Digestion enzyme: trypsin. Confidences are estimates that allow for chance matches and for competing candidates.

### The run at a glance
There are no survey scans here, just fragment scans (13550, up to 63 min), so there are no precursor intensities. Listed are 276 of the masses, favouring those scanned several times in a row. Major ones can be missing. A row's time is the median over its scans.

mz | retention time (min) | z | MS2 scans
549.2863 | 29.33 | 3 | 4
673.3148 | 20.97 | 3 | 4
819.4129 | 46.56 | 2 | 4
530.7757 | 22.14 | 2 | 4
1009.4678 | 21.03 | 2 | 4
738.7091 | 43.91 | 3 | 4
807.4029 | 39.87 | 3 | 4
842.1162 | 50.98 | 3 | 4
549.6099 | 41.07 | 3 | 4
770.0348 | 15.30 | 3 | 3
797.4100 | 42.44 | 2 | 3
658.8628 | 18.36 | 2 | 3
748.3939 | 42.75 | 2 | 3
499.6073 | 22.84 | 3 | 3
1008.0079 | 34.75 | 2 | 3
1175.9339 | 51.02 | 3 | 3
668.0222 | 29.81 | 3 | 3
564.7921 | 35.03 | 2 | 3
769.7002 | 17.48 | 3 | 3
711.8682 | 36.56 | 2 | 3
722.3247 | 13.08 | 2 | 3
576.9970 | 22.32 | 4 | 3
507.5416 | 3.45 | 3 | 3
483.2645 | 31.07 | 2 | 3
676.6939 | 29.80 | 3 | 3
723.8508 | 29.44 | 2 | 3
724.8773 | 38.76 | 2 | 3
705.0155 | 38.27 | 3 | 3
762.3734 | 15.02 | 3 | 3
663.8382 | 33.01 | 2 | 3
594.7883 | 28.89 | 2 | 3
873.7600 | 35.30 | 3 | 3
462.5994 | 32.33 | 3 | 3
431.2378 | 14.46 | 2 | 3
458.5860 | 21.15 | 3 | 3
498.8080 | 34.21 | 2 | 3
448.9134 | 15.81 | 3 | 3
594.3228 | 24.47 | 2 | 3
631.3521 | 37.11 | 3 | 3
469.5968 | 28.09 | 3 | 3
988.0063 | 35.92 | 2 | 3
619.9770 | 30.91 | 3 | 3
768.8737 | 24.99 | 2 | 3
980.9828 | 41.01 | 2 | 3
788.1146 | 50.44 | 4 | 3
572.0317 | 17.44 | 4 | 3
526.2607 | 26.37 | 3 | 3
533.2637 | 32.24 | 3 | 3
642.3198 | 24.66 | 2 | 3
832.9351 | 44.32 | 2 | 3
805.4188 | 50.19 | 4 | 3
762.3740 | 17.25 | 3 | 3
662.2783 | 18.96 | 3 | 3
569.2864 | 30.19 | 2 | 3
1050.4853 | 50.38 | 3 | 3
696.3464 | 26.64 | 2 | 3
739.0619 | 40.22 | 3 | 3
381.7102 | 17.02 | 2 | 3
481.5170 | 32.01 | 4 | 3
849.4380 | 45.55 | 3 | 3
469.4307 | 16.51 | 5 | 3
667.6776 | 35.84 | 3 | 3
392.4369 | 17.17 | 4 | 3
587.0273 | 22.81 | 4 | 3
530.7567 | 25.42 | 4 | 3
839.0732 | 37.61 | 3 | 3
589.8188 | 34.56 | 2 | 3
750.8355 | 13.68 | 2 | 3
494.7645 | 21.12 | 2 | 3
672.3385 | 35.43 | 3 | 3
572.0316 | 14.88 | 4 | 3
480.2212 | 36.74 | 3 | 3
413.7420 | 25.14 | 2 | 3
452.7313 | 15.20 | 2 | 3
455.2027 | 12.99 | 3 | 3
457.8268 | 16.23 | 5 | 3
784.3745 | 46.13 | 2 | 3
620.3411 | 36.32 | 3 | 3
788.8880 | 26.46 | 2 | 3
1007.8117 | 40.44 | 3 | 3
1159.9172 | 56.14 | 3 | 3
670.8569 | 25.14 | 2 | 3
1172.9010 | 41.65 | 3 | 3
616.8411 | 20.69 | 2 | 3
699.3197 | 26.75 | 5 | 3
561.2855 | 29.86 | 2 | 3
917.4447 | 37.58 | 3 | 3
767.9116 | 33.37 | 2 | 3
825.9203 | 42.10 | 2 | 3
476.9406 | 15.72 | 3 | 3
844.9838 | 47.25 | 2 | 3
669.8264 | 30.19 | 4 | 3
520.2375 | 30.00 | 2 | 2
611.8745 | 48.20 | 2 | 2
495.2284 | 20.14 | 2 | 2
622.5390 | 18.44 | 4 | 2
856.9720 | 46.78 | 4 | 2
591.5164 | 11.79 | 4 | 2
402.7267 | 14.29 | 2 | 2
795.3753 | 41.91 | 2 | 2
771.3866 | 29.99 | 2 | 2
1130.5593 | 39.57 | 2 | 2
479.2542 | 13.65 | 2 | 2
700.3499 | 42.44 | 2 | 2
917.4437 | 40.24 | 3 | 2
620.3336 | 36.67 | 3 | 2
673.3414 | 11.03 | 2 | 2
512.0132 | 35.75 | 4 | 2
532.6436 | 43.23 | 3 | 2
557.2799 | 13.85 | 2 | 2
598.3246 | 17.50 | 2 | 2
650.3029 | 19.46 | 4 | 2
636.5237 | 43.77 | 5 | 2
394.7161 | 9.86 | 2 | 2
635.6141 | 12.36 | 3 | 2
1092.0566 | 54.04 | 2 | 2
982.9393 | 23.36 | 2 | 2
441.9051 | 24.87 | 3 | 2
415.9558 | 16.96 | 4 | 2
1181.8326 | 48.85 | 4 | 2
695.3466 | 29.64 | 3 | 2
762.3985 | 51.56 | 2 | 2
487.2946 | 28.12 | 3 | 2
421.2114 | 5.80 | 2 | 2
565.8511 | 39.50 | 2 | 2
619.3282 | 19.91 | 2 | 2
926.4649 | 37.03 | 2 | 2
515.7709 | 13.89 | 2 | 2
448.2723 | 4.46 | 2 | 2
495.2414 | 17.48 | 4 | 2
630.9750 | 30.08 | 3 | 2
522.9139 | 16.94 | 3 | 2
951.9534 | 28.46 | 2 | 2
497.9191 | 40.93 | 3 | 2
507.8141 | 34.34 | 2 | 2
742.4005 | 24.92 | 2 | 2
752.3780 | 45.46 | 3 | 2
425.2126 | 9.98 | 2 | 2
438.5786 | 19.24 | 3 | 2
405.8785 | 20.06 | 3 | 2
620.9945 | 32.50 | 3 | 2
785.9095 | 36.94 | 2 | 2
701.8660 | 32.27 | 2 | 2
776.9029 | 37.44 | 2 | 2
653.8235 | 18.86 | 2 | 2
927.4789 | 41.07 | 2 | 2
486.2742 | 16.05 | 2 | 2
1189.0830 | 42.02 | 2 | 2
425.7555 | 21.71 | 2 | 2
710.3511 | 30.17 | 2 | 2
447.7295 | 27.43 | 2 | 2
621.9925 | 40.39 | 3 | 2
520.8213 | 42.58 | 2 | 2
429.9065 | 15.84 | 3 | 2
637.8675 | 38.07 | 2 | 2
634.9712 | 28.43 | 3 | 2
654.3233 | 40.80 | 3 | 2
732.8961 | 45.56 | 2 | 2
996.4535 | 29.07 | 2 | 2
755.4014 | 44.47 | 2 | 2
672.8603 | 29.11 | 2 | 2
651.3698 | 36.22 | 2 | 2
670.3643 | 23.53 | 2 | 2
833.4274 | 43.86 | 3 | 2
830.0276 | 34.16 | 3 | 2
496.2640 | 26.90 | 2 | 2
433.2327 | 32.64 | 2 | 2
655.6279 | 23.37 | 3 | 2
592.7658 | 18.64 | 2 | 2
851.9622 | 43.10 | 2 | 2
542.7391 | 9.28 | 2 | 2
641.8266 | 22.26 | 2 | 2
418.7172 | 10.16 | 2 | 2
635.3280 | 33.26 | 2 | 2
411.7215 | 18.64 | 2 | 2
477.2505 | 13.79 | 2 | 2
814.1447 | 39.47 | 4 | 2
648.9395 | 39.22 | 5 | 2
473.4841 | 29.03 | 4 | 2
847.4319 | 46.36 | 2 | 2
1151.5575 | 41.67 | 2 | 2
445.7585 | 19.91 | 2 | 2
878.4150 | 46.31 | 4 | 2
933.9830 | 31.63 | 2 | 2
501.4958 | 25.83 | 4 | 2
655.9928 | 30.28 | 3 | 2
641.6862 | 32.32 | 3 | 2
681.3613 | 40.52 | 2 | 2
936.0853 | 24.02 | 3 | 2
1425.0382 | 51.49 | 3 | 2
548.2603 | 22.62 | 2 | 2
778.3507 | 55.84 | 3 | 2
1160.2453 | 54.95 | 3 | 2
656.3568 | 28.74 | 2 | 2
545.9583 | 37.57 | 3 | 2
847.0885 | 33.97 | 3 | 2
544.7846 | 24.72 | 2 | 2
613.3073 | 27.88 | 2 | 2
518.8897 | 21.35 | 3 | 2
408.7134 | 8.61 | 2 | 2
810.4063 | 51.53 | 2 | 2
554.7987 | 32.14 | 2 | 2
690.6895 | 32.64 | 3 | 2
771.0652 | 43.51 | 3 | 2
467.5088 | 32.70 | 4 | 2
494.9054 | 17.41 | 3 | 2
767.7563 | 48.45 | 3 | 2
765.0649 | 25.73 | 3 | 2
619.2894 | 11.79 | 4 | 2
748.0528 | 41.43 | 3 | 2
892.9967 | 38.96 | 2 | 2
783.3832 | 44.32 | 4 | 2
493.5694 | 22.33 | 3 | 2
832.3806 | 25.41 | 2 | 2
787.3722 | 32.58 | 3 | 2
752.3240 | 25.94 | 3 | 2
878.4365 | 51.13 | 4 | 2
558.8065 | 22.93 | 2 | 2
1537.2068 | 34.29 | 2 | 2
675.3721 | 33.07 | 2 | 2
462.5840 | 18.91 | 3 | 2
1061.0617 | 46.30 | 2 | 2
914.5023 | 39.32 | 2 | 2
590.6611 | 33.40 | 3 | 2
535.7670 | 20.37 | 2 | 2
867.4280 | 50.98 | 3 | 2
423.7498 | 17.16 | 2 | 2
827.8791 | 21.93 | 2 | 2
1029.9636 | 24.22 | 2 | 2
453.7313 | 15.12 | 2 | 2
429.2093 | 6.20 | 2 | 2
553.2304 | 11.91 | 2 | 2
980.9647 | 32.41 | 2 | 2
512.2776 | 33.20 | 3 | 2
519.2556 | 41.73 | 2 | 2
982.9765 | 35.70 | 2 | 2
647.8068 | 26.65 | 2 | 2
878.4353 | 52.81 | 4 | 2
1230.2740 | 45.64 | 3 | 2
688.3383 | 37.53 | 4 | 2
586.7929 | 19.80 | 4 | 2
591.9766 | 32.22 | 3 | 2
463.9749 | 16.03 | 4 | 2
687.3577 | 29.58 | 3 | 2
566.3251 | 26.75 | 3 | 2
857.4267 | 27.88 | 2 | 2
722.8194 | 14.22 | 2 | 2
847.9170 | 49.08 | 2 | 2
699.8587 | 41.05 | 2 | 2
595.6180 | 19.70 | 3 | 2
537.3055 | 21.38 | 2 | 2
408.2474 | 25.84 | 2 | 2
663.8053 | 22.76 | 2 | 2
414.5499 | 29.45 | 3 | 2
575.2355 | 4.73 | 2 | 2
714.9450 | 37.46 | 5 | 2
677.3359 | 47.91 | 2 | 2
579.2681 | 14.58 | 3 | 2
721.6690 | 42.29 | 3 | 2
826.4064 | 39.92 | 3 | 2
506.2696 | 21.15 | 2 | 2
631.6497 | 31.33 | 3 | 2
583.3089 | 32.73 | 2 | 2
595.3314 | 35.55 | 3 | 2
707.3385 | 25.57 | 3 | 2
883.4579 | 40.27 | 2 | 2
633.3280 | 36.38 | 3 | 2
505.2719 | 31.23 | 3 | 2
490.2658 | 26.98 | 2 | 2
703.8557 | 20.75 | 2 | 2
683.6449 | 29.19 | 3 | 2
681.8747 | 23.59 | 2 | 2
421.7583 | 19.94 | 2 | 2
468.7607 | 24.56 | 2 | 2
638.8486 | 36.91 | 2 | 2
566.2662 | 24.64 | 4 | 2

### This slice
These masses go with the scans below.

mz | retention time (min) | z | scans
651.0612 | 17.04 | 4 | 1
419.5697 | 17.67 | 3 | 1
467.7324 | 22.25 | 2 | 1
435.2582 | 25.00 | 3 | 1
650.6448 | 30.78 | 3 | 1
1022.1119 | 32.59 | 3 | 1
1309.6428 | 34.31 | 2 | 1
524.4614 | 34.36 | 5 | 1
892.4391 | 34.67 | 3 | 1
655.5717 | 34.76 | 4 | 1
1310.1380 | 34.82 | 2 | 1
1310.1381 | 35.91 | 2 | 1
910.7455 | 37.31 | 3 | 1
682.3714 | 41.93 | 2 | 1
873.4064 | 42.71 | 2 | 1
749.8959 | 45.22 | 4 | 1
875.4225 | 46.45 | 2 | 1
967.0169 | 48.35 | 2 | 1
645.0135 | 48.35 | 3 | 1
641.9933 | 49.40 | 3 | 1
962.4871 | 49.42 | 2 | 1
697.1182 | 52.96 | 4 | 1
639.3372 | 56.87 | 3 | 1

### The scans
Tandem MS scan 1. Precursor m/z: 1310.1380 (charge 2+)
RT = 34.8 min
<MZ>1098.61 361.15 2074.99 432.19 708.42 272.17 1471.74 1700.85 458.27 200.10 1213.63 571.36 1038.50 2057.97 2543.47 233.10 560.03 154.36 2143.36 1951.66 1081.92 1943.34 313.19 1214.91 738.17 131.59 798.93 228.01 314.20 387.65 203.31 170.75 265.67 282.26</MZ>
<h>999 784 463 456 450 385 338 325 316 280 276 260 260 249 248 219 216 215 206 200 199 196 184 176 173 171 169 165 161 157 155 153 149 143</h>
Ranking:
- TMQALPYNTQGNSN[Deamidated]NYLHLSVPR [98%]
Explained peaks: 200.10 -> QA internal, 233.10 -> b2, 272.17 -> y2, 313.19 -> QAL internal, 361.15 -> b3, 432.19 -> b4, 458.27 -> y4, 571.36 -> y5, 708.42 -> y6, 1098.61 -> y9, 1213.63 -> y10, 1471.74 -> y13, 1700.85 -> y15, 2057.97 -> y18-NH3, 2074.99 -> y18

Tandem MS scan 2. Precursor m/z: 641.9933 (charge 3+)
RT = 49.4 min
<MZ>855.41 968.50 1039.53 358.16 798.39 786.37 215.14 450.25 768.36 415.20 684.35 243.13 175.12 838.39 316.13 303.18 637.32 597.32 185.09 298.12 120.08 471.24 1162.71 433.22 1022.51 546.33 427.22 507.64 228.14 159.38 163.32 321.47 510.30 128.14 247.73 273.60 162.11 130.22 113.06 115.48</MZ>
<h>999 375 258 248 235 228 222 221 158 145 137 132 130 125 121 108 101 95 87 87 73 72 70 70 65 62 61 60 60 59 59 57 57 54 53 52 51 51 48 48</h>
Ranking:
- IEDLPSMVALGNSFFQR [99%]
Explained peaks: 120.08 -> imm F, 175.12 -> y1, 185.09 -> PS internal, 215.14 -> a2, 243.13 -> b2, 298.12 -> PSM-H2O internal, 303.18 -> y2, 316.13 -> PSM internal, 358.16 -> b3, 415.20 -> PSMV internal, 433.22 -> y3-NH3, 450.25 -> y3, 471.24 -> b4, 597.32 -> y4, 637.32 -> b6-H2O, 684.35 -> y5, 768.36 -> b7-H2O, 786.37 -> b7, 798.39 -> y6, 838.39 -> y7-NH3, 855.41 -> y7, 968.50 -> y8, 1022.51 -> y9-NH3, 1039.53 -> y9

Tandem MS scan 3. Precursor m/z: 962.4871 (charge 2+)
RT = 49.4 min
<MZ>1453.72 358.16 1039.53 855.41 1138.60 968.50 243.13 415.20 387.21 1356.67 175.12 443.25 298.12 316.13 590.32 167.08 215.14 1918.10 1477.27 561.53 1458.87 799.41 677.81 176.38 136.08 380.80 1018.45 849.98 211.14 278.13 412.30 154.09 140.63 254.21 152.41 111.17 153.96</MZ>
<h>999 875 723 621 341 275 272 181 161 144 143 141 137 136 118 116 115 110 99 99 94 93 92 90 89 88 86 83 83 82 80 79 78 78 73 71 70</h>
The same neutral mass as scan 2, at another charge and at about the same time. The peaks in common include scan 2's b2, b3, y1, y7, y8 and y9.
Ranking:
- IEDLPSMVALGNSFFQR [99%]
Explained peaks: 175.12 -> y1, 211.14 -> LP internal, 215.14 -> a2, 243.13 -> b2, 298.12 -> PSM-H2O internal, 316.13 -> PSM internal, 358.16 -> b3, 415.20 -> PSMV internal, 855.41 -> y7, 968.50 -> y8, 1039.53 -> y9, 1138.60 -> y10, 1356.67 -> y12, 1453.72 -> y13

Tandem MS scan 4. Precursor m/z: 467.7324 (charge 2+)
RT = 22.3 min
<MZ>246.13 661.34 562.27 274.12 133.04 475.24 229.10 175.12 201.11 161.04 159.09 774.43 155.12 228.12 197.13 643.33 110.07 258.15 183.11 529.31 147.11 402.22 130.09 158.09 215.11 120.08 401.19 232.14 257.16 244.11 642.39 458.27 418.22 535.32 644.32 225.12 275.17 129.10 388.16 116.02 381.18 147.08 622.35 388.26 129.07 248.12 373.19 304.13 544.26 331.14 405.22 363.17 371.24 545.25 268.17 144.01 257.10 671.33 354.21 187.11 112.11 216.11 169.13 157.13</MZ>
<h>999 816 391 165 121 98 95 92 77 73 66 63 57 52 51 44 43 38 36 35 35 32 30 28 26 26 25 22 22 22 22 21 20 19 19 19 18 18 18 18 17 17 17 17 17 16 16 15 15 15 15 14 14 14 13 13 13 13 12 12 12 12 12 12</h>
Ranking:
- C[Carbamidomethyl]IVSGWGR [99%]
Explained peaks: 133.04 -> a1, 158.09 -> y1-NH3, 159.09 -> imm W, 175.12 -> y1, 187.11 -> VS internal, 215.11 -> y2-NH3, 216.11 -> GW-CO internal, 232.14 -> y2, 244.11 -> GW internal, 246.13 -> a2, 274.12 -> b2, 331.14 -> SGW internal, 373.19 -> b3, 388.16 -> SGWG internal, 401.19 -> y3-NH3, 418.22 -> y3, 475.24 -> y4, 544.26 -> y5-H2O, 545.25 -> y5-NH3, 562.27 -> y5, 643.33 -> y6-H2O, 661.34 -> y6, 774.43 -> y7

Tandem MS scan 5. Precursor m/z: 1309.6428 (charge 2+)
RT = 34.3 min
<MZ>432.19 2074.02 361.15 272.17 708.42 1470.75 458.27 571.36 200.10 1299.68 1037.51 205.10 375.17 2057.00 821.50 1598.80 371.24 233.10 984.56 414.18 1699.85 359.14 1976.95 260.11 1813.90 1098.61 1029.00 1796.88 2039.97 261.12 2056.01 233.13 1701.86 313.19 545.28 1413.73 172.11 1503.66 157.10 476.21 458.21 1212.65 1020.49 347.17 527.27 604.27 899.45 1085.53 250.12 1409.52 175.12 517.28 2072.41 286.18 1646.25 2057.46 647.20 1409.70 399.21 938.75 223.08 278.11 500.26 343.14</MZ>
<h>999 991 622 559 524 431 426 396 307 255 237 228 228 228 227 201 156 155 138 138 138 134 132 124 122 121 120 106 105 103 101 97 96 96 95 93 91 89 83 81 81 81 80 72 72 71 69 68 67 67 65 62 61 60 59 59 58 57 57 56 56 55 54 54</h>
Against scan 1, the neutral mass is about 0.99 Da lighter. Recurring here: that scan's b2, b3, b4, y2, y4, y5, y6 and y9. Shifted by that mass: that scan's y10 to 1212.65, y13 to 1470.75, y15 to 1699.85, y18 to 2074.02.
Ranking:
- TMQALPYNTQGNSNNYLHLSVPR [99%]
Explained peaks: 172.11 -> QA-CO internal, 175.12 -> y1, 200.10 -> QA internal, 205.10 -> a2, 233.10 -> b2, 233.13 -> PY-CO internal, 260.11 -> MQ internal, 261.12 -> PY internal, 272.17 -> y2, 278.11 -> YN internal, 313.19 -> QAL internal, 343.14 -> b3-H2O, 361.15 -> b3, 371.24 -> y3, 375.17 -> PYN internal, 414.18 -> b4-H2O, 432.19 -> b4, 458.27 -> y4, 476.21 -> PYNT internal, 517.28 -> a5, 527.27 -> b5-H2O, 545.28 -> b5, 571.36 -> y5, 604.27 -> PYNTQ internal, 708.42 -> y6, 821.50 -> y7, 984.56 -> y8, 1020.49 -> b9, 1029.00 -> y18-NH3++, 1037.51 -> y18++, 1085.53 -> y19-NH3++, 1098.61 -> y9, 1212.65 -> y10, 1299.68 -> y11, 1413.73 -> y12, 1470.75 -> y13, 1503.66 -> b14-NH3, 1598.80 -> y14, 1699.85 -> y15, 1796.88 -> y16-NH3, 1813.90 -> y16, 1976.95 -> y17, 2056.01 -> y18-H2O, 2057.00 -> y18-NH3, 2074.02 -> y18

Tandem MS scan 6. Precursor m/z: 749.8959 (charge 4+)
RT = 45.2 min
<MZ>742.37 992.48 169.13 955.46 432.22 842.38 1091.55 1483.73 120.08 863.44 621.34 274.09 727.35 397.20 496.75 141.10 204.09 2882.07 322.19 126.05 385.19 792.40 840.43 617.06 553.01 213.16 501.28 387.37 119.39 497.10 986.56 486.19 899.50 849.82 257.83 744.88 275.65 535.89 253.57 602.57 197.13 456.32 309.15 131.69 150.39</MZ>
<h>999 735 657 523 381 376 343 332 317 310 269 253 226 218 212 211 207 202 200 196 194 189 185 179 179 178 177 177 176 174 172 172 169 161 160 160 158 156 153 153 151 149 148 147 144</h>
Ranking:
- HIADLAGNAEVILPVPAFNVIN[Deamidated]GGSHAGNK [90%]
Explained peaks: 120.08 -> imm F, 169.13 -> PV-CO internal, 197.13 -> PV internal, 213.16 -> VI internal, 322.19 -> b3, 432.22 -> b9++, 496.75 -> b10++, 621.34 -> b6, 727.35 -> y8, 742.37 -> y15++, 792.40 -> b8, 840.43 -> y17++, 842.38 -> y9, 863.44 -> b9, 955.46 -> y10, 992.48 -> b10, 1091.55 -> b11, 1483.73 -> y15

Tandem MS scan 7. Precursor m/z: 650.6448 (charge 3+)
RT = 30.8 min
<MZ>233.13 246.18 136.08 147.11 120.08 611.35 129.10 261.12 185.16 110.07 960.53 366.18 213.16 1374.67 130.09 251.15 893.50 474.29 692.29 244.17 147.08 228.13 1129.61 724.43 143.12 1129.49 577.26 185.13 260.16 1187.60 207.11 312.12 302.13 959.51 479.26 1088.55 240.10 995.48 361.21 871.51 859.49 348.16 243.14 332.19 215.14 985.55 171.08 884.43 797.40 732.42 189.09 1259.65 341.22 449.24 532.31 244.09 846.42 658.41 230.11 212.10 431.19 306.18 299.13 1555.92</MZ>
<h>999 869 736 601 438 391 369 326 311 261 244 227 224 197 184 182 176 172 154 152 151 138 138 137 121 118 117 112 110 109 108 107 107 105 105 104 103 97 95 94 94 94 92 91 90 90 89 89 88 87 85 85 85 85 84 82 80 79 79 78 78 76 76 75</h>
Ranking:
- PYSTQDESGNFLHIDVK [99%]
Explained peaks: 110.07 -> imm H, 120.08 -> imm F, 129.10 -> y1-H2O, 130.09 -> y1-NH3, 136.08 -> imm Y, 147.11 -> y1, 171.08 -> ST-H2O internal, 189.09 -> ST internal, 212.10 -> TQ-H2O internal, 230.11 -> TQ internal, 233.13 -> a2, 244.09 -> QD internal, 246.18 -> y2, 251.15 -> LH internal, 261.12 -> b2, 306.18 -> y5++, 348.16 -> b3, 361.21 -> y3, 366.18 -> HID internal, 431.19 -> b4-H2O, 474.29 -> y4, 479.26 -> LHID internal, 577.26 -> b5, 611.35 -> y5, 692.29 -> b6, 724.43 -> y6, 871.51 -> y7, 985.55 -> y8, 1129.61 -> y10

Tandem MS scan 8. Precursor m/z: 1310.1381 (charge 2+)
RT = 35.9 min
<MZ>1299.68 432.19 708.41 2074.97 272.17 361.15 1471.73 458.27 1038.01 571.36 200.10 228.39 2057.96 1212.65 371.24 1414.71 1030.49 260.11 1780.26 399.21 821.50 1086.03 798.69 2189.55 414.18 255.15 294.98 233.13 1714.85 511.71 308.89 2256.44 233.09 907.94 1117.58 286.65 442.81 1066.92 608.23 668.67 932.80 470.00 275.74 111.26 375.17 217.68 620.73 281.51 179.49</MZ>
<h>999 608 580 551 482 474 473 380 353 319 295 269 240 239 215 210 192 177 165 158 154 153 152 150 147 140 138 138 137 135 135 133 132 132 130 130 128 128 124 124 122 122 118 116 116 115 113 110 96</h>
The same precursor as scan 1. A modification may sit on another residue here, which would move the fragments between the two sites. Recurring here: that scan's b3, b4, y2, y4, y5, y6, y13 and y18.
Ranking:
- TMQALPYNTQGN[Deamidated]SNNYLHLSVPR [99%]
Explained peaks: 200.10 -> QA internal, 233.09 -> b2, 255.15 -> y2-NH3, 260.11 -> MQ internal, 272.17 -> y2, 361.15 -> b3, 371.24 -> y3, 375.17 -> PYN internal, 414.18 -> b4-H2O, 432.19 -> b4, 458.27 -> y4, 571.36 -> y5, 708.41 -> y6, 821.50 -> y7, 907.94 -> y16++, 1038.01 -> y18++, 1086.03 -> y19-NH3++, 1212.65 -> y10, 1299.68 -> y11, 1414.71 -> y12, 1471.73 -> y13, 2057.96 -> y18-NH3, 2074.97 -> y18

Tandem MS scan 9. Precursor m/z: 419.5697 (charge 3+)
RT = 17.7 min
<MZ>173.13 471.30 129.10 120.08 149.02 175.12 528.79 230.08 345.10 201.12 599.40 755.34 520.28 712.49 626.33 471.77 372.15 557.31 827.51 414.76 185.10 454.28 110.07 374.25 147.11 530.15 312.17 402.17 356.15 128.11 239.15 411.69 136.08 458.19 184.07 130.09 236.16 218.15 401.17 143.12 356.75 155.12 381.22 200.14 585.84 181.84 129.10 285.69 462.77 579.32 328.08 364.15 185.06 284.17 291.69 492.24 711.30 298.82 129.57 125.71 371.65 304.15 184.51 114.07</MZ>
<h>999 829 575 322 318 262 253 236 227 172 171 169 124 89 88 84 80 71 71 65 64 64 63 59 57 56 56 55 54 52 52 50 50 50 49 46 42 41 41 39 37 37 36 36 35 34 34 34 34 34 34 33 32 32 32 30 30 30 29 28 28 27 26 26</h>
Ranking:
- SLNDDLKPAKR [99%]
Explained peaks: 173.13 -> a2, 175.12 -> y1, 200.14 -> AK internal, 201.12 -> b2, 230.08 -> ND internal, 236.16 -> y4++, 291.69 -> y5-NH3++, 345.10 -> NDD internal, 356.75 -> y6++, 374.25 -> y3, 454.28 -> y4-NH3, 458.19 -> LNDD internal, 462.77 -> y8-H2O++, 471.30 -> y4, 471.77 -> y8++, 520.28 -> y9-NH3++, 528.79 -> y9++, 599.40 -> y5, 712.49 -> y6, 827.51 -> y7

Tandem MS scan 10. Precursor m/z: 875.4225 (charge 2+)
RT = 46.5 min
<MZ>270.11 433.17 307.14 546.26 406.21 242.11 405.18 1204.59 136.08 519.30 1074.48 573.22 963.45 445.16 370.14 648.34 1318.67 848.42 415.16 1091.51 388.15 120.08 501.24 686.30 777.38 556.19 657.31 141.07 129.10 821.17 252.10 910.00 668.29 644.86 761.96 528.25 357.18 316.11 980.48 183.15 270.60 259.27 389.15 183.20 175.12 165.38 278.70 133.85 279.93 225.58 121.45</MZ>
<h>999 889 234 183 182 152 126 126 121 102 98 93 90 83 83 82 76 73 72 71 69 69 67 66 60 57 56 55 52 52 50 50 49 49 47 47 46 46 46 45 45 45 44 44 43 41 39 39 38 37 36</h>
Ranking:
- [Delta:H(2)C(2)]-ENYLIQDAEEIVC[Carbamidomethyl]K [90%]
Explained peaks: 129.10 -> y1-H2O, 136.08 -> imm Y, 242.11 -> a2, 252.10 -> b2-H2O, 270.11 -> b2, 307.14 -> y2, 316.11 -> DAE internal, 357.18 -> IQD internal, 405.18 -> a3, 406.21 -> y3, 415.16 -> b3-H2O, 433.17 -> b3, 445.16 -> DAEE internal, 519.30 -> y4, 528.25 -> b4-H2O, 546.26 -> b4, 648.34 -> y5, 777.38 -> y6, 848.42 -> y7, 963.45 -> y8, 1074.48 -> y9-NH3, 1091.51 -> y9, 1204.59 -> y10

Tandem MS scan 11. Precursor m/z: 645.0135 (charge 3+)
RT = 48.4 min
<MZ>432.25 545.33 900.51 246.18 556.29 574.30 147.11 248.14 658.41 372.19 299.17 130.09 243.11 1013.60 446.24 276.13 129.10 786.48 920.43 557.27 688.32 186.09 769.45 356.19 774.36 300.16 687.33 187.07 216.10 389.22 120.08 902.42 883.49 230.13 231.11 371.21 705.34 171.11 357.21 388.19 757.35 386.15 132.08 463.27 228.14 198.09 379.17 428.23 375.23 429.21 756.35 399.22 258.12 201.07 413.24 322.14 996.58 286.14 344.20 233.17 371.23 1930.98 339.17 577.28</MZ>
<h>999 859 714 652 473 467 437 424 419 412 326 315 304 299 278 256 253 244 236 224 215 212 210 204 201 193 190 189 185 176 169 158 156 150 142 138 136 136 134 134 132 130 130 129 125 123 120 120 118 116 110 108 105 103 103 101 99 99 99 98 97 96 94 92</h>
Ranking:
- QFLGQMSQLNQLLGEVK [99%]
Explained peaks: 120.08 -> imm F, 129.10 -> y1-H2O, 130.09 -> y1-NH3, 147.11 -> y1, 171.11 -> LG internal, 186.09 -> GQ internal, 187.07 -> GE internal, 198.09 -> SQ-H2O internal, 216.10 -> SQ internal, 228.14 -> LN internal, 243.11 -> NQ internal, 246.18 -> y2, 248.14 -> a2, 258.12 -> b2-H2O, 276.13 -> b2, 286.14 -> GEV internal, 299.17 -> LGQ internal, 300.16 -> LGE internal, 356.19 -> QLN internal, 357.21 -> y3-H2O, 371.21 -> b3-H2O, 372.19 -> b3-NH3, 375.23 -> y3, 389.22 -> b3, 399.22 -> LGEV internal, 413.24 -> LLGE internal, 428.23 -> b4-H2O, 429.21 -> b4-NH3, 432.25 -> y4, 446.24 -> b4, 545.33 -> y5, 556.29 -> b5-H2O, 557.27 -> b5-NH3, 574.30 -> b5, 658.41 -> y6, 687.33 -> b6-H2O, 688.32 -> b6-NH3, 705.34 -> b6, 769.45 -> y7-NH3, 774.36 -> b7-H2O, 786.48 -> y7, 883.49 -> y8-NH3, 900.51 -> y8, 902.42 -> b8-H2O, 920.43 -> b8, 996.58 -> y9-NH3, 1013.60 -> y9

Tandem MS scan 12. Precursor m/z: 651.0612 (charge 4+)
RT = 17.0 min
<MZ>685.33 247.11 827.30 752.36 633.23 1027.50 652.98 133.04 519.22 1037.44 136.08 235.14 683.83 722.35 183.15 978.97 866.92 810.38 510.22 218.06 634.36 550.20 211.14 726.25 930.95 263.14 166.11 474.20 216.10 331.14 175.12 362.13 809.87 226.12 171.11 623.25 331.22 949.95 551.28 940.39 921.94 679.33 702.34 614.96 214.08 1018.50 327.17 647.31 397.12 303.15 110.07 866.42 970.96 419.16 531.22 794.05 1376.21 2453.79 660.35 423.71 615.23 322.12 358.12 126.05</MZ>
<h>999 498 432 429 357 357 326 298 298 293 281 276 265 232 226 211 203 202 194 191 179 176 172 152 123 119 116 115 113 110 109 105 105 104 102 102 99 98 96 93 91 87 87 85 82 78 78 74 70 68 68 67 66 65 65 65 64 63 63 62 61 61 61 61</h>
Ranking:
- IGC[Carbamidomethyl]SQPPQIDHGTISSSSSAEERR as its M+2 isotope [90%]
Explained peaks: 110.07 -> imm H, 133.04 -> imm C(cam), 166.11 -> y2++, 171.11 -> b2, 175.12 -> y1, 303.15 -> a3, 331.14 -> b3, 331.22 -> y2, 551.28 -> PPQID internal, 652.98 -> y18+++, 660.35 -> y5, 683.83 -> y13++, 685.33 -> y19+++, 752.36 -> y14++, 809.87 -> y15++, 810.38 -> y22+++, 866.42 -> y16++, 866.92 -> y16++ 13C, 921.94 -> y17-NH3++, 978.97 -> y18++, 1018.50 -> y19-H2O++, 1027.50 -> y19++

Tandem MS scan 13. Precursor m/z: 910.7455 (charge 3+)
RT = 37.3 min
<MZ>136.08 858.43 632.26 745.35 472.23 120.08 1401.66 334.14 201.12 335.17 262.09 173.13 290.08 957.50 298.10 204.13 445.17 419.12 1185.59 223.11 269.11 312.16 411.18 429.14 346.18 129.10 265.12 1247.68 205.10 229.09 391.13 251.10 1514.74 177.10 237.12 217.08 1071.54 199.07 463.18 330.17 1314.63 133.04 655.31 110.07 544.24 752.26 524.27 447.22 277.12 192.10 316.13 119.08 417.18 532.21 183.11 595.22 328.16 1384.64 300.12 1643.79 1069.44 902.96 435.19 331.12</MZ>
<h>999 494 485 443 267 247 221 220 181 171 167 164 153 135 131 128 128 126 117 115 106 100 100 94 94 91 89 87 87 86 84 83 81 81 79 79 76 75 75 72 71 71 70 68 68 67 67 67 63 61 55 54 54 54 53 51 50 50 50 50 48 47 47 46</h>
Ranking:
- LSYTC[Carbamidomethyl]EEGFEISENNVIIC[Carbamidomethyl]HMGK [99%]
Explained peaks: 110.07 -> imm H, 120.08 -> imm F, 129.10 -> y1-H2O, 133.04 -> imm C(cam), 136.08 -> imm Y, 173.13 -> a2, 177.10 -> GF-CO internal, 183.11 -> b2-H2O, 199.07 -> SE-H2O internal, 201.12 -> b2, 204.13 -> y2, 205.10 -> GF internal, 217.08 -> SE internal, 223.11 -> SY-CO internal, 229.09 -> NN internal, 237.12 -> YT-CO internal, 251.10 -> SY internal, 262.09 -> TC[Carbamidomethyl] internal, 265.12 -> YT internal, 269.11 -> HM internal, 277.12 -> FE internal, 290.08 -> C[Carbamidomethyl]E internal, 298.10 -> C[Carbamidomethyl]H internal, 312.16 -> EIS-H2O internal, 316.13 -> EGF-H2O internal, 328.16 -> NNV internal, 330.17 -> EIS internal, 331.12 -> SEN internal, 334.14 -> EGF internal, 335.17 -> y3, 346.18 -> b3-H2O, 391.13 -> TC[Carbamidomethyl]E internal, 411.18 -> IC[Carbamidomethyl]H internal, 419.12 -> C[Carbamidomethyl]EE internal, 429.14 -> C[Carbamidomethyl]HM internal, 445.17 -> SENN internal, 447.22 -> b4-H2O, 463.18 -> EEGF internal, 472.23 -> y4, 524.27 -> IIC[Carbamidomethyl]H internal, 632.26 -> y5, 745.35 -> y6, 858.43 -> y7, 957.50 -> y8, 1069.44 -> b9-H2O, 1071.54 -> y9, 1185.59 -> y10, 1314.63 -> y11, 1384.64 -> y12-NH3, 1401.66 -> y12, 1514.74 -> y13, 1643.79 -> y14

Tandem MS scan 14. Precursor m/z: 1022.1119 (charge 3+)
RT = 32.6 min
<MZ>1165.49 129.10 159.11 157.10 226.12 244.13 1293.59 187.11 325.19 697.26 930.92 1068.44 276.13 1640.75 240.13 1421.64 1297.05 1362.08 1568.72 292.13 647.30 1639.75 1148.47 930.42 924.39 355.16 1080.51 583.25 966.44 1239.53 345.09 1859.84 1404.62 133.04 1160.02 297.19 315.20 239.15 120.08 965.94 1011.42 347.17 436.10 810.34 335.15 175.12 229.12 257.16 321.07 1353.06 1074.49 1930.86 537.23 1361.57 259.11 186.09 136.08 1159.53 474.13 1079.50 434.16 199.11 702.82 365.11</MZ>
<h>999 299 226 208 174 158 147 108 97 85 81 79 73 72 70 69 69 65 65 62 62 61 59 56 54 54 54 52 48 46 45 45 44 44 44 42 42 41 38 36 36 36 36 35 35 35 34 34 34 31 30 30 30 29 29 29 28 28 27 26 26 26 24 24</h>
Ranking:
- GVSVEDC[Carbamidomethyl]C[Carbamidomethyl]LNAGYAFQKPGSNLC[Carbamidomethyl]MAC[Carbamidomethyl]R [99%]
Explained peaks: 120.08 -> imm F, 129.10 -> a2, 133.04 -> imm C(cam), 136.08 -> imm Y, 157.10 -> b2, 159.11 -> VS-CO internal, 175.12 -> y1, 186.09 -> NA internal, 187.11 -> VS internal, 226.12 -> b3-H2O, 229.12 -> VE internal, 244.13 -> b3, 257.16 -> QK internal, 276.13 -> FQ internal, 292.13 -> AGY internal, 321.07 -> C[Carbamidomethyl]C[Carbamidomethyl] internal, 325.19 -> b4-H2O, 335.15 -> y2, 347.17 -> AFQ internal, 434.16 -> C[Carbamidomethyl]C[Carbamidomethyl]L internal, 436.10 -> DC[Carbamidomethyl]C[Carbamidomethyl] internal, 537.23 -> y4, 583.25 -> y10++, 647.30 -> y11++, 697.26 -> y5, 702.82 -> y12-NH3++, 810.34 -> y6, 924.39 -> y7, 930.42 -> y16++, 930.92 -> y16++ 13C, 965.94 -> y17++, 966.44 -> y17++ 13C, 1011.42 -> y8, 1068.44 -> y9, 1079.50 -> y19++, 1148.47 -> y10-NH3, 1159.53 -> y20++, 1160.02 -> y20++ 13C, 1165.49 -> y10, 1239.53 -> y21++, 1293.59 -> y11, 1297.05 -> y22++, 1353.06 -> y23-NH3++, 1361.57 -> y23++, 1362.08 -> y23++ 13C, 1404.62 -> y12-NH3, 1421.64 -> y12, 1568.72 -> y13, 1639.75 -> y14, 1640.75 -> y14 13C, 1859.84 -> y16, 1930.86 -> y17

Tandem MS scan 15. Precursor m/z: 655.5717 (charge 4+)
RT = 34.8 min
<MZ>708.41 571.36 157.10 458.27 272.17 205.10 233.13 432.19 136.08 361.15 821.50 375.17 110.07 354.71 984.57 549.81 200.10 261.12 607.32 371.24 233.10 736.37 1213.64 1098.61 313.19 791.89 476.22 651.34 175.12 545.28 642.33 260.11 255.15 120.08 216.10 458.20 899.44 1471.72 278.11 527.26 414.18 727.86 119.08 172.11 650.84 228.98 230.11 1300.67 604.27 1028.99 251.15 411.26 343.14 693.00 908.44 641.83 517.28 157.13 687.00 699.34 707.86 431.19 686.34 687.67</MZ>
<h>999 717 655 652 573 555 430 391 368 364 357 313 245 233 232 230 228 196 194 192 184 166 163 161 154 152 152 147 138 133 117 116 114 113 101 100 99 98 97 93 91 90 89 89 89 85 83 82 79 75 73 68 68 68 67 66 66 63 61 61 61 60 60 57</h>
The same neutral mass as scan 1, at another charge and at about the same time. The peaks in common include that scan's b4, y2, y4, y5, y6, y9, y10 and y13.
Ranking:
- TMQALPYNTQGNSN[Deamidated]NYLHLSVPR [99%]
Explained peaks: 110.07 -> imm H, 136.08 -> imm Y, 172.11 -> QA-CO internal, 175.12 -> y1, 200.10 -> QA internal, 205.10 -> a2, 216.10 -> NT internal, 230.11 -> TQ internal, 233.10 -> b2, 233.13 -> PY-CO internal, 251.15 -> LH internal, 255.15 -> y2-NH3, 260.11 -> MQ internal, 261.12 -> PY internal, 272.17 -> y2, 278.11 -> YN internal, 313.19 -> QAL internal, 343.14 -> b3-H2O, 354.71 -> y6++, 361.15 -> b3, 371.24 -> y3, 375.17 -> PYN internal, 411.26 -> y7++, 414.18 -> b4-H2O, 432.19 -> b4, 458.27 -> y4, 476.22 -> PYNT internal, 517.28 -> a5, 527.26 -> b5-H2O, 545.28 -> b5, 549.81 -> y9++, 571.36 -> y5, 604.27 -> PYNTQ internal, 607.32 -> y10++, 641.83 -> y11-H2O++, 642.33 -> b6, 650.84 -> y11++, 699.34 -> y12-NH3++, 707.86 -> y12++, 708.41 -> y6, 727.86 -> y13-NH3++, 736.37 -> y13++, 791.89 -> y14-NH3++, 821.50 -> y7, 899.44 -> y16-NH3++, 984.57 -> y8, 1028.99 -> y18-H2O++, 1098.61 -> y9, 1213.64 -> y10, 1300.67 -> y11, 1471.72 -> y13

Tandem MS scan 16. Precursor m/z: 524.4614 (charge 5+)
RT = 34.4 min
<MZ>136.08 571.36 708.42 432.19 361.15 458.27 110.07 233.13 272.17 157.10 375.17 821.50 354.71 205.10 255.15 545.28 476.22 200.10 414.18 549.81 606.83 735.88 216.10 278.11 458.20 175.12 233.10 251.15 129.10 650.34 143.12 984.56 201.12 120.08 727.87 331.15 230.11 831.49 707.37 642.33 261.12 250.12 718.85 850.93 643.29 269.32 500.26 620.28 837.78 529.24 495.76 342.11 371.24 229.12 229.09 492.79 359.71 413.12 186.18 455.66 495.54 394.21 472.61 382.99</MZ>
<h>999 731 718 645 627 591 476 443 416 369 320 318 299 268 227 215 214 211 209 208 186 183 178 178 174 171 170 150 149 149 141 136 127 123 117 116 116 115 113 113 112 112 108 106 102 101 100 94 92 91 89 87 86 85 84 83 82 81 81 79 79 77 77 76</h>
Same neutral mass as scan 5, at another charge and at about the same time. The peaks in common include that scan's y1, y2, y3, y4, y5, y6, y7 and y8.
Ranking:
- TMQALPYNTQGNSNNYLHLSVPR [99%]
Explained peaks: 110.07 -> imm H, 136.08 -> imm Y, 175.12 -> y1, 200.10 -> QA internal, 201.12 -> LS internal, 205.10 -> a2, 216.10 -> NT internal, 229.09 -> NN internal, 230.11 -> TQ internal, 233.10 -> b2, 233.13 -> PY-CO internal, 250.12 -> YN-CO internal, 251.15 -> LH internal, 255.15 -> y2-NH3, 261.12 -> PY internal, 272.17 -> y2, 278.11 -> YN internal, 331.15 -> MQA internal, 354.71 -> y6++, 361.15 -> b3, 371.24 -> y3, 375.17 -> PYN internal, 414.18 -> b4-H2O, 432.19 -> b4, 458.27 -> y4, 476.22 -> PYNT internal, 492.79 -> y8++, 545.28 -> b5, 549.81 -> y9++, 571.36 -> y5, 606.83 -> y10++, 642.33 -> b6, 650.34 -> y11++, 707.37 -> y12++, 708.42 -> y6, 735.88 -> y13++, 821.50 -> y7, 984.56 -> y8

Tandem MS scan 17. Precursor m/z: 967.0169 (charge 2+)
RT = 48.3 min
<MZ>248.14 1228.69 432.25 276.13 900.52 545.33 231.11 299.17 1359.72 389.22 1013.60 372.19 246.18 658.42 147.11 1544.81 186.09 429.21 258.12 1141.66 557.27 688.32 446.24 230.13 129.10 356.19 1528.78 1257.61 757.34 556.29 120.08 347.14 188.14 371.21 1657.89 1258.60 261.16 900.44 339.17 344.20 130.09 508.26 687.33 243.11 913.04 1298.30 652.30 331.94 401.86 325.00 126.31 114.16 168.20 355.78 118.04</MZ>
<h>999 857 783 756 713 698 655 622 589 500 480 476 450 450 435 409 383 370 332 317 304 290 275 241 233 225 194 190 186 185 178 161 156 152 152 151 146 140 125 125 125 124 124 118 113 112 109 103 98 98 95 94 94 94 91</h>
The same neutral mass as scan 11, at another charge and at about the same time. The peaks in common include scan 11's b4, y1, y2, y4, y5, y6, y8 and y9.
Ranking:
- QFLGQMSQLNQLLGEVK [99%]
Explained peaks: 120.08 -> imm F, 129.10 -> y1-H2O, 130.09 -> y1-NH3, 147.11 -> y1, 186.09 -> GQ internal, 243.11 -> NQ internal, 246.18 -> y2, 248.14 -> a2, 258.12 -> b2-H2O, 261.16 -> FL internal, 276.13 -> b2, 299.17 -> LGQ internal, 347.14 -> QMS internal, 356.19 -> QLN internal, 371.21 -> b3-H2O, 372.19 -> b3-NH3, 389.22 -> b3, 429.21 -> b4-NH3, 432.25 -> y4, 446.24 -> b4, 545.33 -> y5, 556.29 -> b5-H2O, 557.27 -> b5-NH3, 658.42 -> y6, 687.33 -> b6-H2O, 688.32 -> b6-NH3, 900.52 -> y8, 1013.60 -> y9, 1141.66 -> y10, 1228.69 -> y11, 1257.61 -> b11-H2O, 1258.60 -> b11-NH3, 1359.72 -> y12, 1544.81 -> y14, 1657.89 -> y15

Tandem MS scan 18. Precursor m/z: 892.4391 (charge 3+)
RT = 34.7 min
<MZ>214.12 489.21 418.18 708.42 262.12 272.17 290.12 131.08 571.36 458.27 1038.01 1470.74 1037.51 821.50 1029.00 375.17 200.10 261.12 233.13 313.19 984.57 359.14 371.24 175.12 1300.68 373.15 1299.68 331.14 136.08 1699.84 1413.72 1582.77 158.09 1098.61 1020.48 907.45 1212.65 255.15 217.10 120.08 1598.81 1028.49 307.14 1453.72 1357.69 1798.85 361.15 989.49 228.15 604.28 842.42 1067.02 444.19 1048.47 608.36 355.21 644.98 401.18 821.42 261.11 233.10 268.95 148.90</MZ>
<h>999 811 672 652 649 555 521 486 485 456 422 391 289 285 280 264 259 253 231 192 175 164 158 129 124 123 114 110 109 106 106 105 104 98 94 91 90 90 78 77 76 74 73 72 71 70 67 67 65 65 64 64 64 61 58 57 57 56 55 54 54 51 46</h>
Compared with scan 5, this peptide measures about 57.02 Da heavier. The peaks in common include scan 5's y9, y10, y11, y12, y13, y14, y15 and y18++. Shifted by that mass: that scan's b2 to 290.12, b3 to 418.18, b4 to 489.21.
Ranking:
- [Carbamidomethyl]-TMQALPYNTQGNSNNYLHLSVPR [70%]
- something else [30%]
Explained peaks: 131.08 -> a1, 136.08 -> imm Y, 158.09 -> y1-NH3, 175.12 -> y1, 200.10 -> QA internal, 233.13 -> PY-CO internal, 255.15 -> y2-NH3, 261.12 -> PY internal, 262.12 -> a2, 272.17 -> y2, 290.12 -> b2, 313.19 -> QAL internal, 331.14 -> MQA internal, 371.24 -> y3, 375.17 -> PYN internal, 401.18 -> NTQG internal, 418.18 -> b3, 458.27 -> y4, 489.21 -> b4, 571.36 -> y5, 604.28 -> PYNTQ internal, 708.42 -> y6, 821.50 -> y7, 907.45 -> y16++, 984.57 -> y8, 1028.49 -> y18-H2O++, 1029.00 -> y18-NH3++, 1037.51 -> y18++, 1038.01 -> y18++ 13C, 1098.61 -> y9, 1212.65 -> y10, 1299.68 -> y11, 1300.68 -> y11 13C, 1413.72 -> y12, 1453.72 -> y13-NH3, 1470.74 -> y13, 1598.81 -> y14, 1699.84 -> y15

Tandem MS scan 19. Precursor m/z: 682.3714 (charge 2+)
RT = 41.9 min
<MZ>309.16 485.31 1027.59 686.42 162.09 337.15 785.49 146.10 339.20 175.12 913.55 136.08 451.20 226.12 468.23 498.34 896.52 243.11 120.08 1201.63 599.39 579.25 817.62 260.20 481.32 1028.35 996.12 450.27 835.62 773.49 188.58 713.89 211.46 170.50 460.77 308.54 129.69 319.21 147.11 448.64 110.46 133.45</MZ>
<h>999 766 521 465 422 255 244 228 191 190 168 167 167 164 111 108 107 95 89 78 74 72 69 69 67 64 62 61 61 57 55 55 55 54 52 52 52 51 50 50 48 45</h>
Ranking:
- [Delta:H(2)C(2)]-FYNQVSTPLLR [85%]
- something else [15%]
Explained peaks: 120.08 -> imm F, 136.08 -> imm Y, 146.10 -> a1, 175.12 -> y1, 243.11 -> NQ internal, 309.16 -> a2, 337.15 -> b2, 451.20 -> b3, 481.32 -> y4-NH3, 498.34 -> y4, 579.25 -> b4, 599.39 -> y5, 686.42 -> y6, 785.49 -> y7, 896.52 -> y8-NH3, 913.55 -> y8, 1027.59 -> y9

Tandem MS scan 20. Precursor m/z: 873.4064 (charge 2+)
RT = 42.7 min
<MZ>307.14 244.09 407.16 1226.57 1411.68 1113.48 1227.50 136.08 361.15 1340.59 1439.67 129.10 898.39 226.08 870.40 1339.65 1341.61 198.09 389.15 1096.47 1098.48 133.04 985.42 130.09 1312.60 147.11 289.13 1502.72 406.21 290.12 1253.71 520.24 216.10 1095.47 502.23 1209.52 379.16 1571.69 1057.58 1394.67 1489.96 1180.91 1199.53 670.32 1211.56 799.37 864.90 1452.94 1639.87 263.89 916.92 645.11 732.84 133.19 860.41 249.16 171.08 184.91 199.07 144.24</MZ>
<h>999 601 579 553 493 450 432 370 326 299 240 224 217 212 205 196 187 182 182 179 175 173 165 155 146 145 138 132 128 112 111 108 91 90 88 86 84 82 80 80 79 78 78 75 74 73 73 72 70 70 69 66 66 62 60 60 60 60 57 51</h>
Ranking:
- ENYLIQDAEEIVC[Carbamidomethyl]K and a sodium ion in place of a proton (+21.982 Da), position not fixed by the fragments [90%]
Explained peaks: 129.10 -> y1-H2O, 130.09 -> y1-NH3, 133.04 -> imm C(cam), 136.08 -> imm Y, 147.11 -> y1, 216.10 -> a2, 226.08 -> b2-H2O, 244.09 -> b2, 289.13 -> y2-H2O, 290.12 -> y2-NH3, 307.14 -> y2, 379.16 -> a3, 389.15 -> b3-H2O, 406.21 -> y3, 407.16 -> b3, 502.23 -> b4-H2O, 520.24 -> b4, 670.32 -> y5, 799.37 -> y6, 870.40 -> y7, 985.42 -> y8, 1095.47 -> y9-H2O, 1096.47 -> y9-NH3, 1113.48 -> y9, 1199.53 -> a10, 1226.57 -> y10, 1227.50 -> b10, 1312.60 -> a11, 1339.65 -> y11, 1340.59 -> b11, 1411.68 -> a12, 1439.67 -> b12, 1502.72 -> y12

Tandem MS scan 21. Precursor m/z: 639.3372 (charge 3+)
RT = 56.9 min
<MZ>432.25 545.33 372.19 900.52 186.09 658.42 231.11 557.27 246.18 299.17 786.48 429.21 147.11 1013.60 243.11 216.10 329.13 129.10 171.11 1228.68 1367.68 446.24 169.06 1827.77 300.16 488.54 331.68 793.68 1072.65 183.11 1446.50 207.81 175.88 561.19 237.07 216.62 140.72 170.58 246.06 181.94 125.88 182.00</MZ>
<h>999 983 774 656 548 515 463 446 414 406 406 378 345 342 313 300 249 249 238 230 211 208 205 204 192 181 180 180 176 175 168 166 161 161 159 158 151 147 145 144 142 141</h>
Relative to scan 11, this peptide measures about 17.03 Da lighter. Recurring here: that scan's y1, y2, y4, y5, y6, y7, y8 and y9. Moved by the same mass: scan 11's b3 to 372.19, b4 to 429.21, b5 to 557.27.
Ranking:
- [Gln->pyro-Glu]-QFLGQMSQLNQLLGEVK [99%]
Explained peaks: 129.10 -> y1-H2O, 147.11 -> y1, 171.11 -> LG internal, 186.09 -> GQ internal, 216.10 -> SQ internal, 231.11 -> a2, 243.11 -> NQ internal, 246.18 -> y2, 299.17 -> LGQ internal, 300.16 -> LGE internal, 372.19 -> b3, 429.21 -> b4, 432.25 -> y4, 446.24 -> FLGQ internal, 545.33 -> y5, 557.27 -> b5, 658.42 -> y6, 786.48 -> y7, 900.52 -> y8, 1013.60 -> y9, 1228.68 -> y11

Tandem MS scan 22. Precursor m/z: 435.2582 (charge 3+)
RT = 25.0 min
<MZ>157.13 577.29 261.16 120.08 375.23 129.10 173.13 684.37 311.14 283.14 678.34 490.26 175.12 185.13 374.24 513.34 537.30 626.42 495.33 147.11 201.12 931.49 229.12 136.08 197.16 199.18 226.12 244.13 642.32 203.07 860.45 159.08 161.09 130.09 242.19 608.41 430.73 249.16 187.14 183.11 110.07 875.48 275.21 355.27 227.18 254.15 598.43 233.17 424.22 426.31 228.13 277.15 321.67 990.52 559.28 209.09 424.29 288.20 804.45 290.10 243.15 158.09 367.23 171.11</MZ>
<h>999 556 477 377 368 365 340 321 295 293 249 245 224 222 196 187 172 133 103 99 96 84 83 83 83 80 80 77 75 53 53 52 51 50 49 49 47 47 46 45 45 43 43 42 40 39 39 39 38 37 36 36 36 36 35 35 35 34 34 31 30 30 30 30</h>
Ranking:
- KLIASLTSDSLR [99%]
Explained peaks: 158.09 -> y1-NH3, 175.12 -> y1, 242.19 -> b2, 288.20 -> y2, 290.10 -> SDS internal, 355.27 -> b3, 375.23 -> y3, 426.31 -> b4, 430.73 -> y8-H2O++, 490.26 -> y4, 495.33 -> b5-H2O, 513.34 -> b5, 559.28 -> y5-H2O, 577.29 -> y5, 598.43 -> a6, 608.41 -> b6-H2O, 626.42 -> b6, 678.34 -> y6, 860.45 -> y8-H2O, 931.49 -> y9-H2O

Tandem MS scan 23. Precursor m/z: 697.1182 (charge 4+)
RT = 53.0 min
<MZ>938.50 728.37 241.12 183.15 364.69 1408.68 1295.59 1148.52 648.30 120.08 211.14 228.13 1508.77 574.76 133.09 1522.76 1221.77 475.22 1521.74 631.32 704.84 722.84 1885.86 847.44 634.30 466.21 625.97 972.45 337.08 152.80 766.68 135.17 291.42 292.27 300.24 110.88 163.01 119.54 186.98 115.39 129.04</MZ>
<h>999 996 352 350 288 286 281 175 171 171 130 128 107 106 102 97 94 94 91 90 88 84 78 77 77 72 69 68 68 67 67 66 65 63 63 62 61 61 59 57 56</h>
Ranking:
- [Delta:H(2)C(2)]-VDFSLSSDRDFILLNVPIPQEQAR [30%]
- something else [70%]
Explained peaks: 120.08 -> imm F, 183.15 -> PI-CO internal, 211.14 -> PI internal, 228.13 -> LN internal, 241.12 -> b2, 364.69 -> y6++, 475.22 -> b4, 574.76 -> b10++, 631.32 -> y5, 648.30 -> b11++, 704.84 -> b12++, 728.37 -> y6, 938.50 -> y8, 1148.52 -> b10, 1295.59 -> b11, 1408.68 -> b12

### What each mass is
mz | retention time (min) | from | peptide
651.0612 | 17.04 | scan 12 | IGC[Carbamidomethyl]SQPPQIDHGTISSSSSAEERR as its M+2 isotope
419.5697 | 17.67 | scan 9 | SLNDDLKPAKR
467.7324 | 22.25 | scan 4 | C[Carbamidomethyl]IVSGWGR
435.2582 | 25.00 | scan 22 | KLIASLTSDSLR
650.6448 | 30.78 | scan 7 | PYSTQDESGNFLHIDVK
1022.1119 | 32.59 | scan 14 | GVSVEDC[Carbamidomethyl]C[Carbamidomethyl]LNAGYAFQKPGSNLC[Carbamidomethyl]MAC[Carbamidomethyl]R
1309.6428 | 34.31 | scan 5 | TMQALPYNTQGNSNNYLHLSVPR
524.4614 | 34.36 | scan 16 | TMQALPYNTQGNSNNYLHLSVPR
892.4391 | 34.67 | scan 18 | [Carbamidomethyl]-TMQALPYNTQGNSNNYLHLSVPR (uncertain)
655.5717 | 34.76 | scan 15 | TMQALPYNTQGNSN[Deamidated]NYLHLSVPR
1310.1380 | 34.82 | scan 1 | TMQALPYNTQGNSN[Deamidated]NYLHLSVPR
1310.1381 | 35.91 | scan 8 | TMQALPYNTQGN[Deamidated]SNNYLHLSVPR
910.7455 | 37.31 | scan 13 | LSYTC[Carbamidomethyl]EEGFEISENNVIIC[Carbamidomethyl]HMGK
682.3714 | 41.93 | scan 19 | [Delta:H(2)C(2)]-FYNQVSTPLLR
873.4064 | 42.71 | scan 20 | ENYLIQDAEEIVC[Carbamidomethyl]K with a sodium ion in place of a proton (+21.982 Da); the site is not settled
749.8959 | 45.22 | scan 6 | HIADLAGNAEVILPVPAFNVIN[Deamidated]GGSHAGNK
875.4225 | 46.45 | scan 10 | [Delta:H(2)C(2)]-ENYLIQDAEEIVC[Carbamidomethyl]K
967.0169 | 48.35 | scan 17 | QFLGQMSQLNQLLGEVK
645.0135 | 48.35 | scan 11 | QFLGQMSQLNQLLGEVK
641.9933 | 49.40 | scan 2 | IEDLPSMVALGNSFFQR
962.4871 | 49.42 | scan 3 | IEDLPSMVALGNSFFQR
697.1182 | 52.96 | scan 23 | [Delta:H(2)C(2)]-VDFSLSSDRDFILLNVPIPQEQAR (only a guess)
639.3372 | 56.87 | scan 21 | [Gln->pyro-Glu]-QFLGQMSQLNQLLGEVK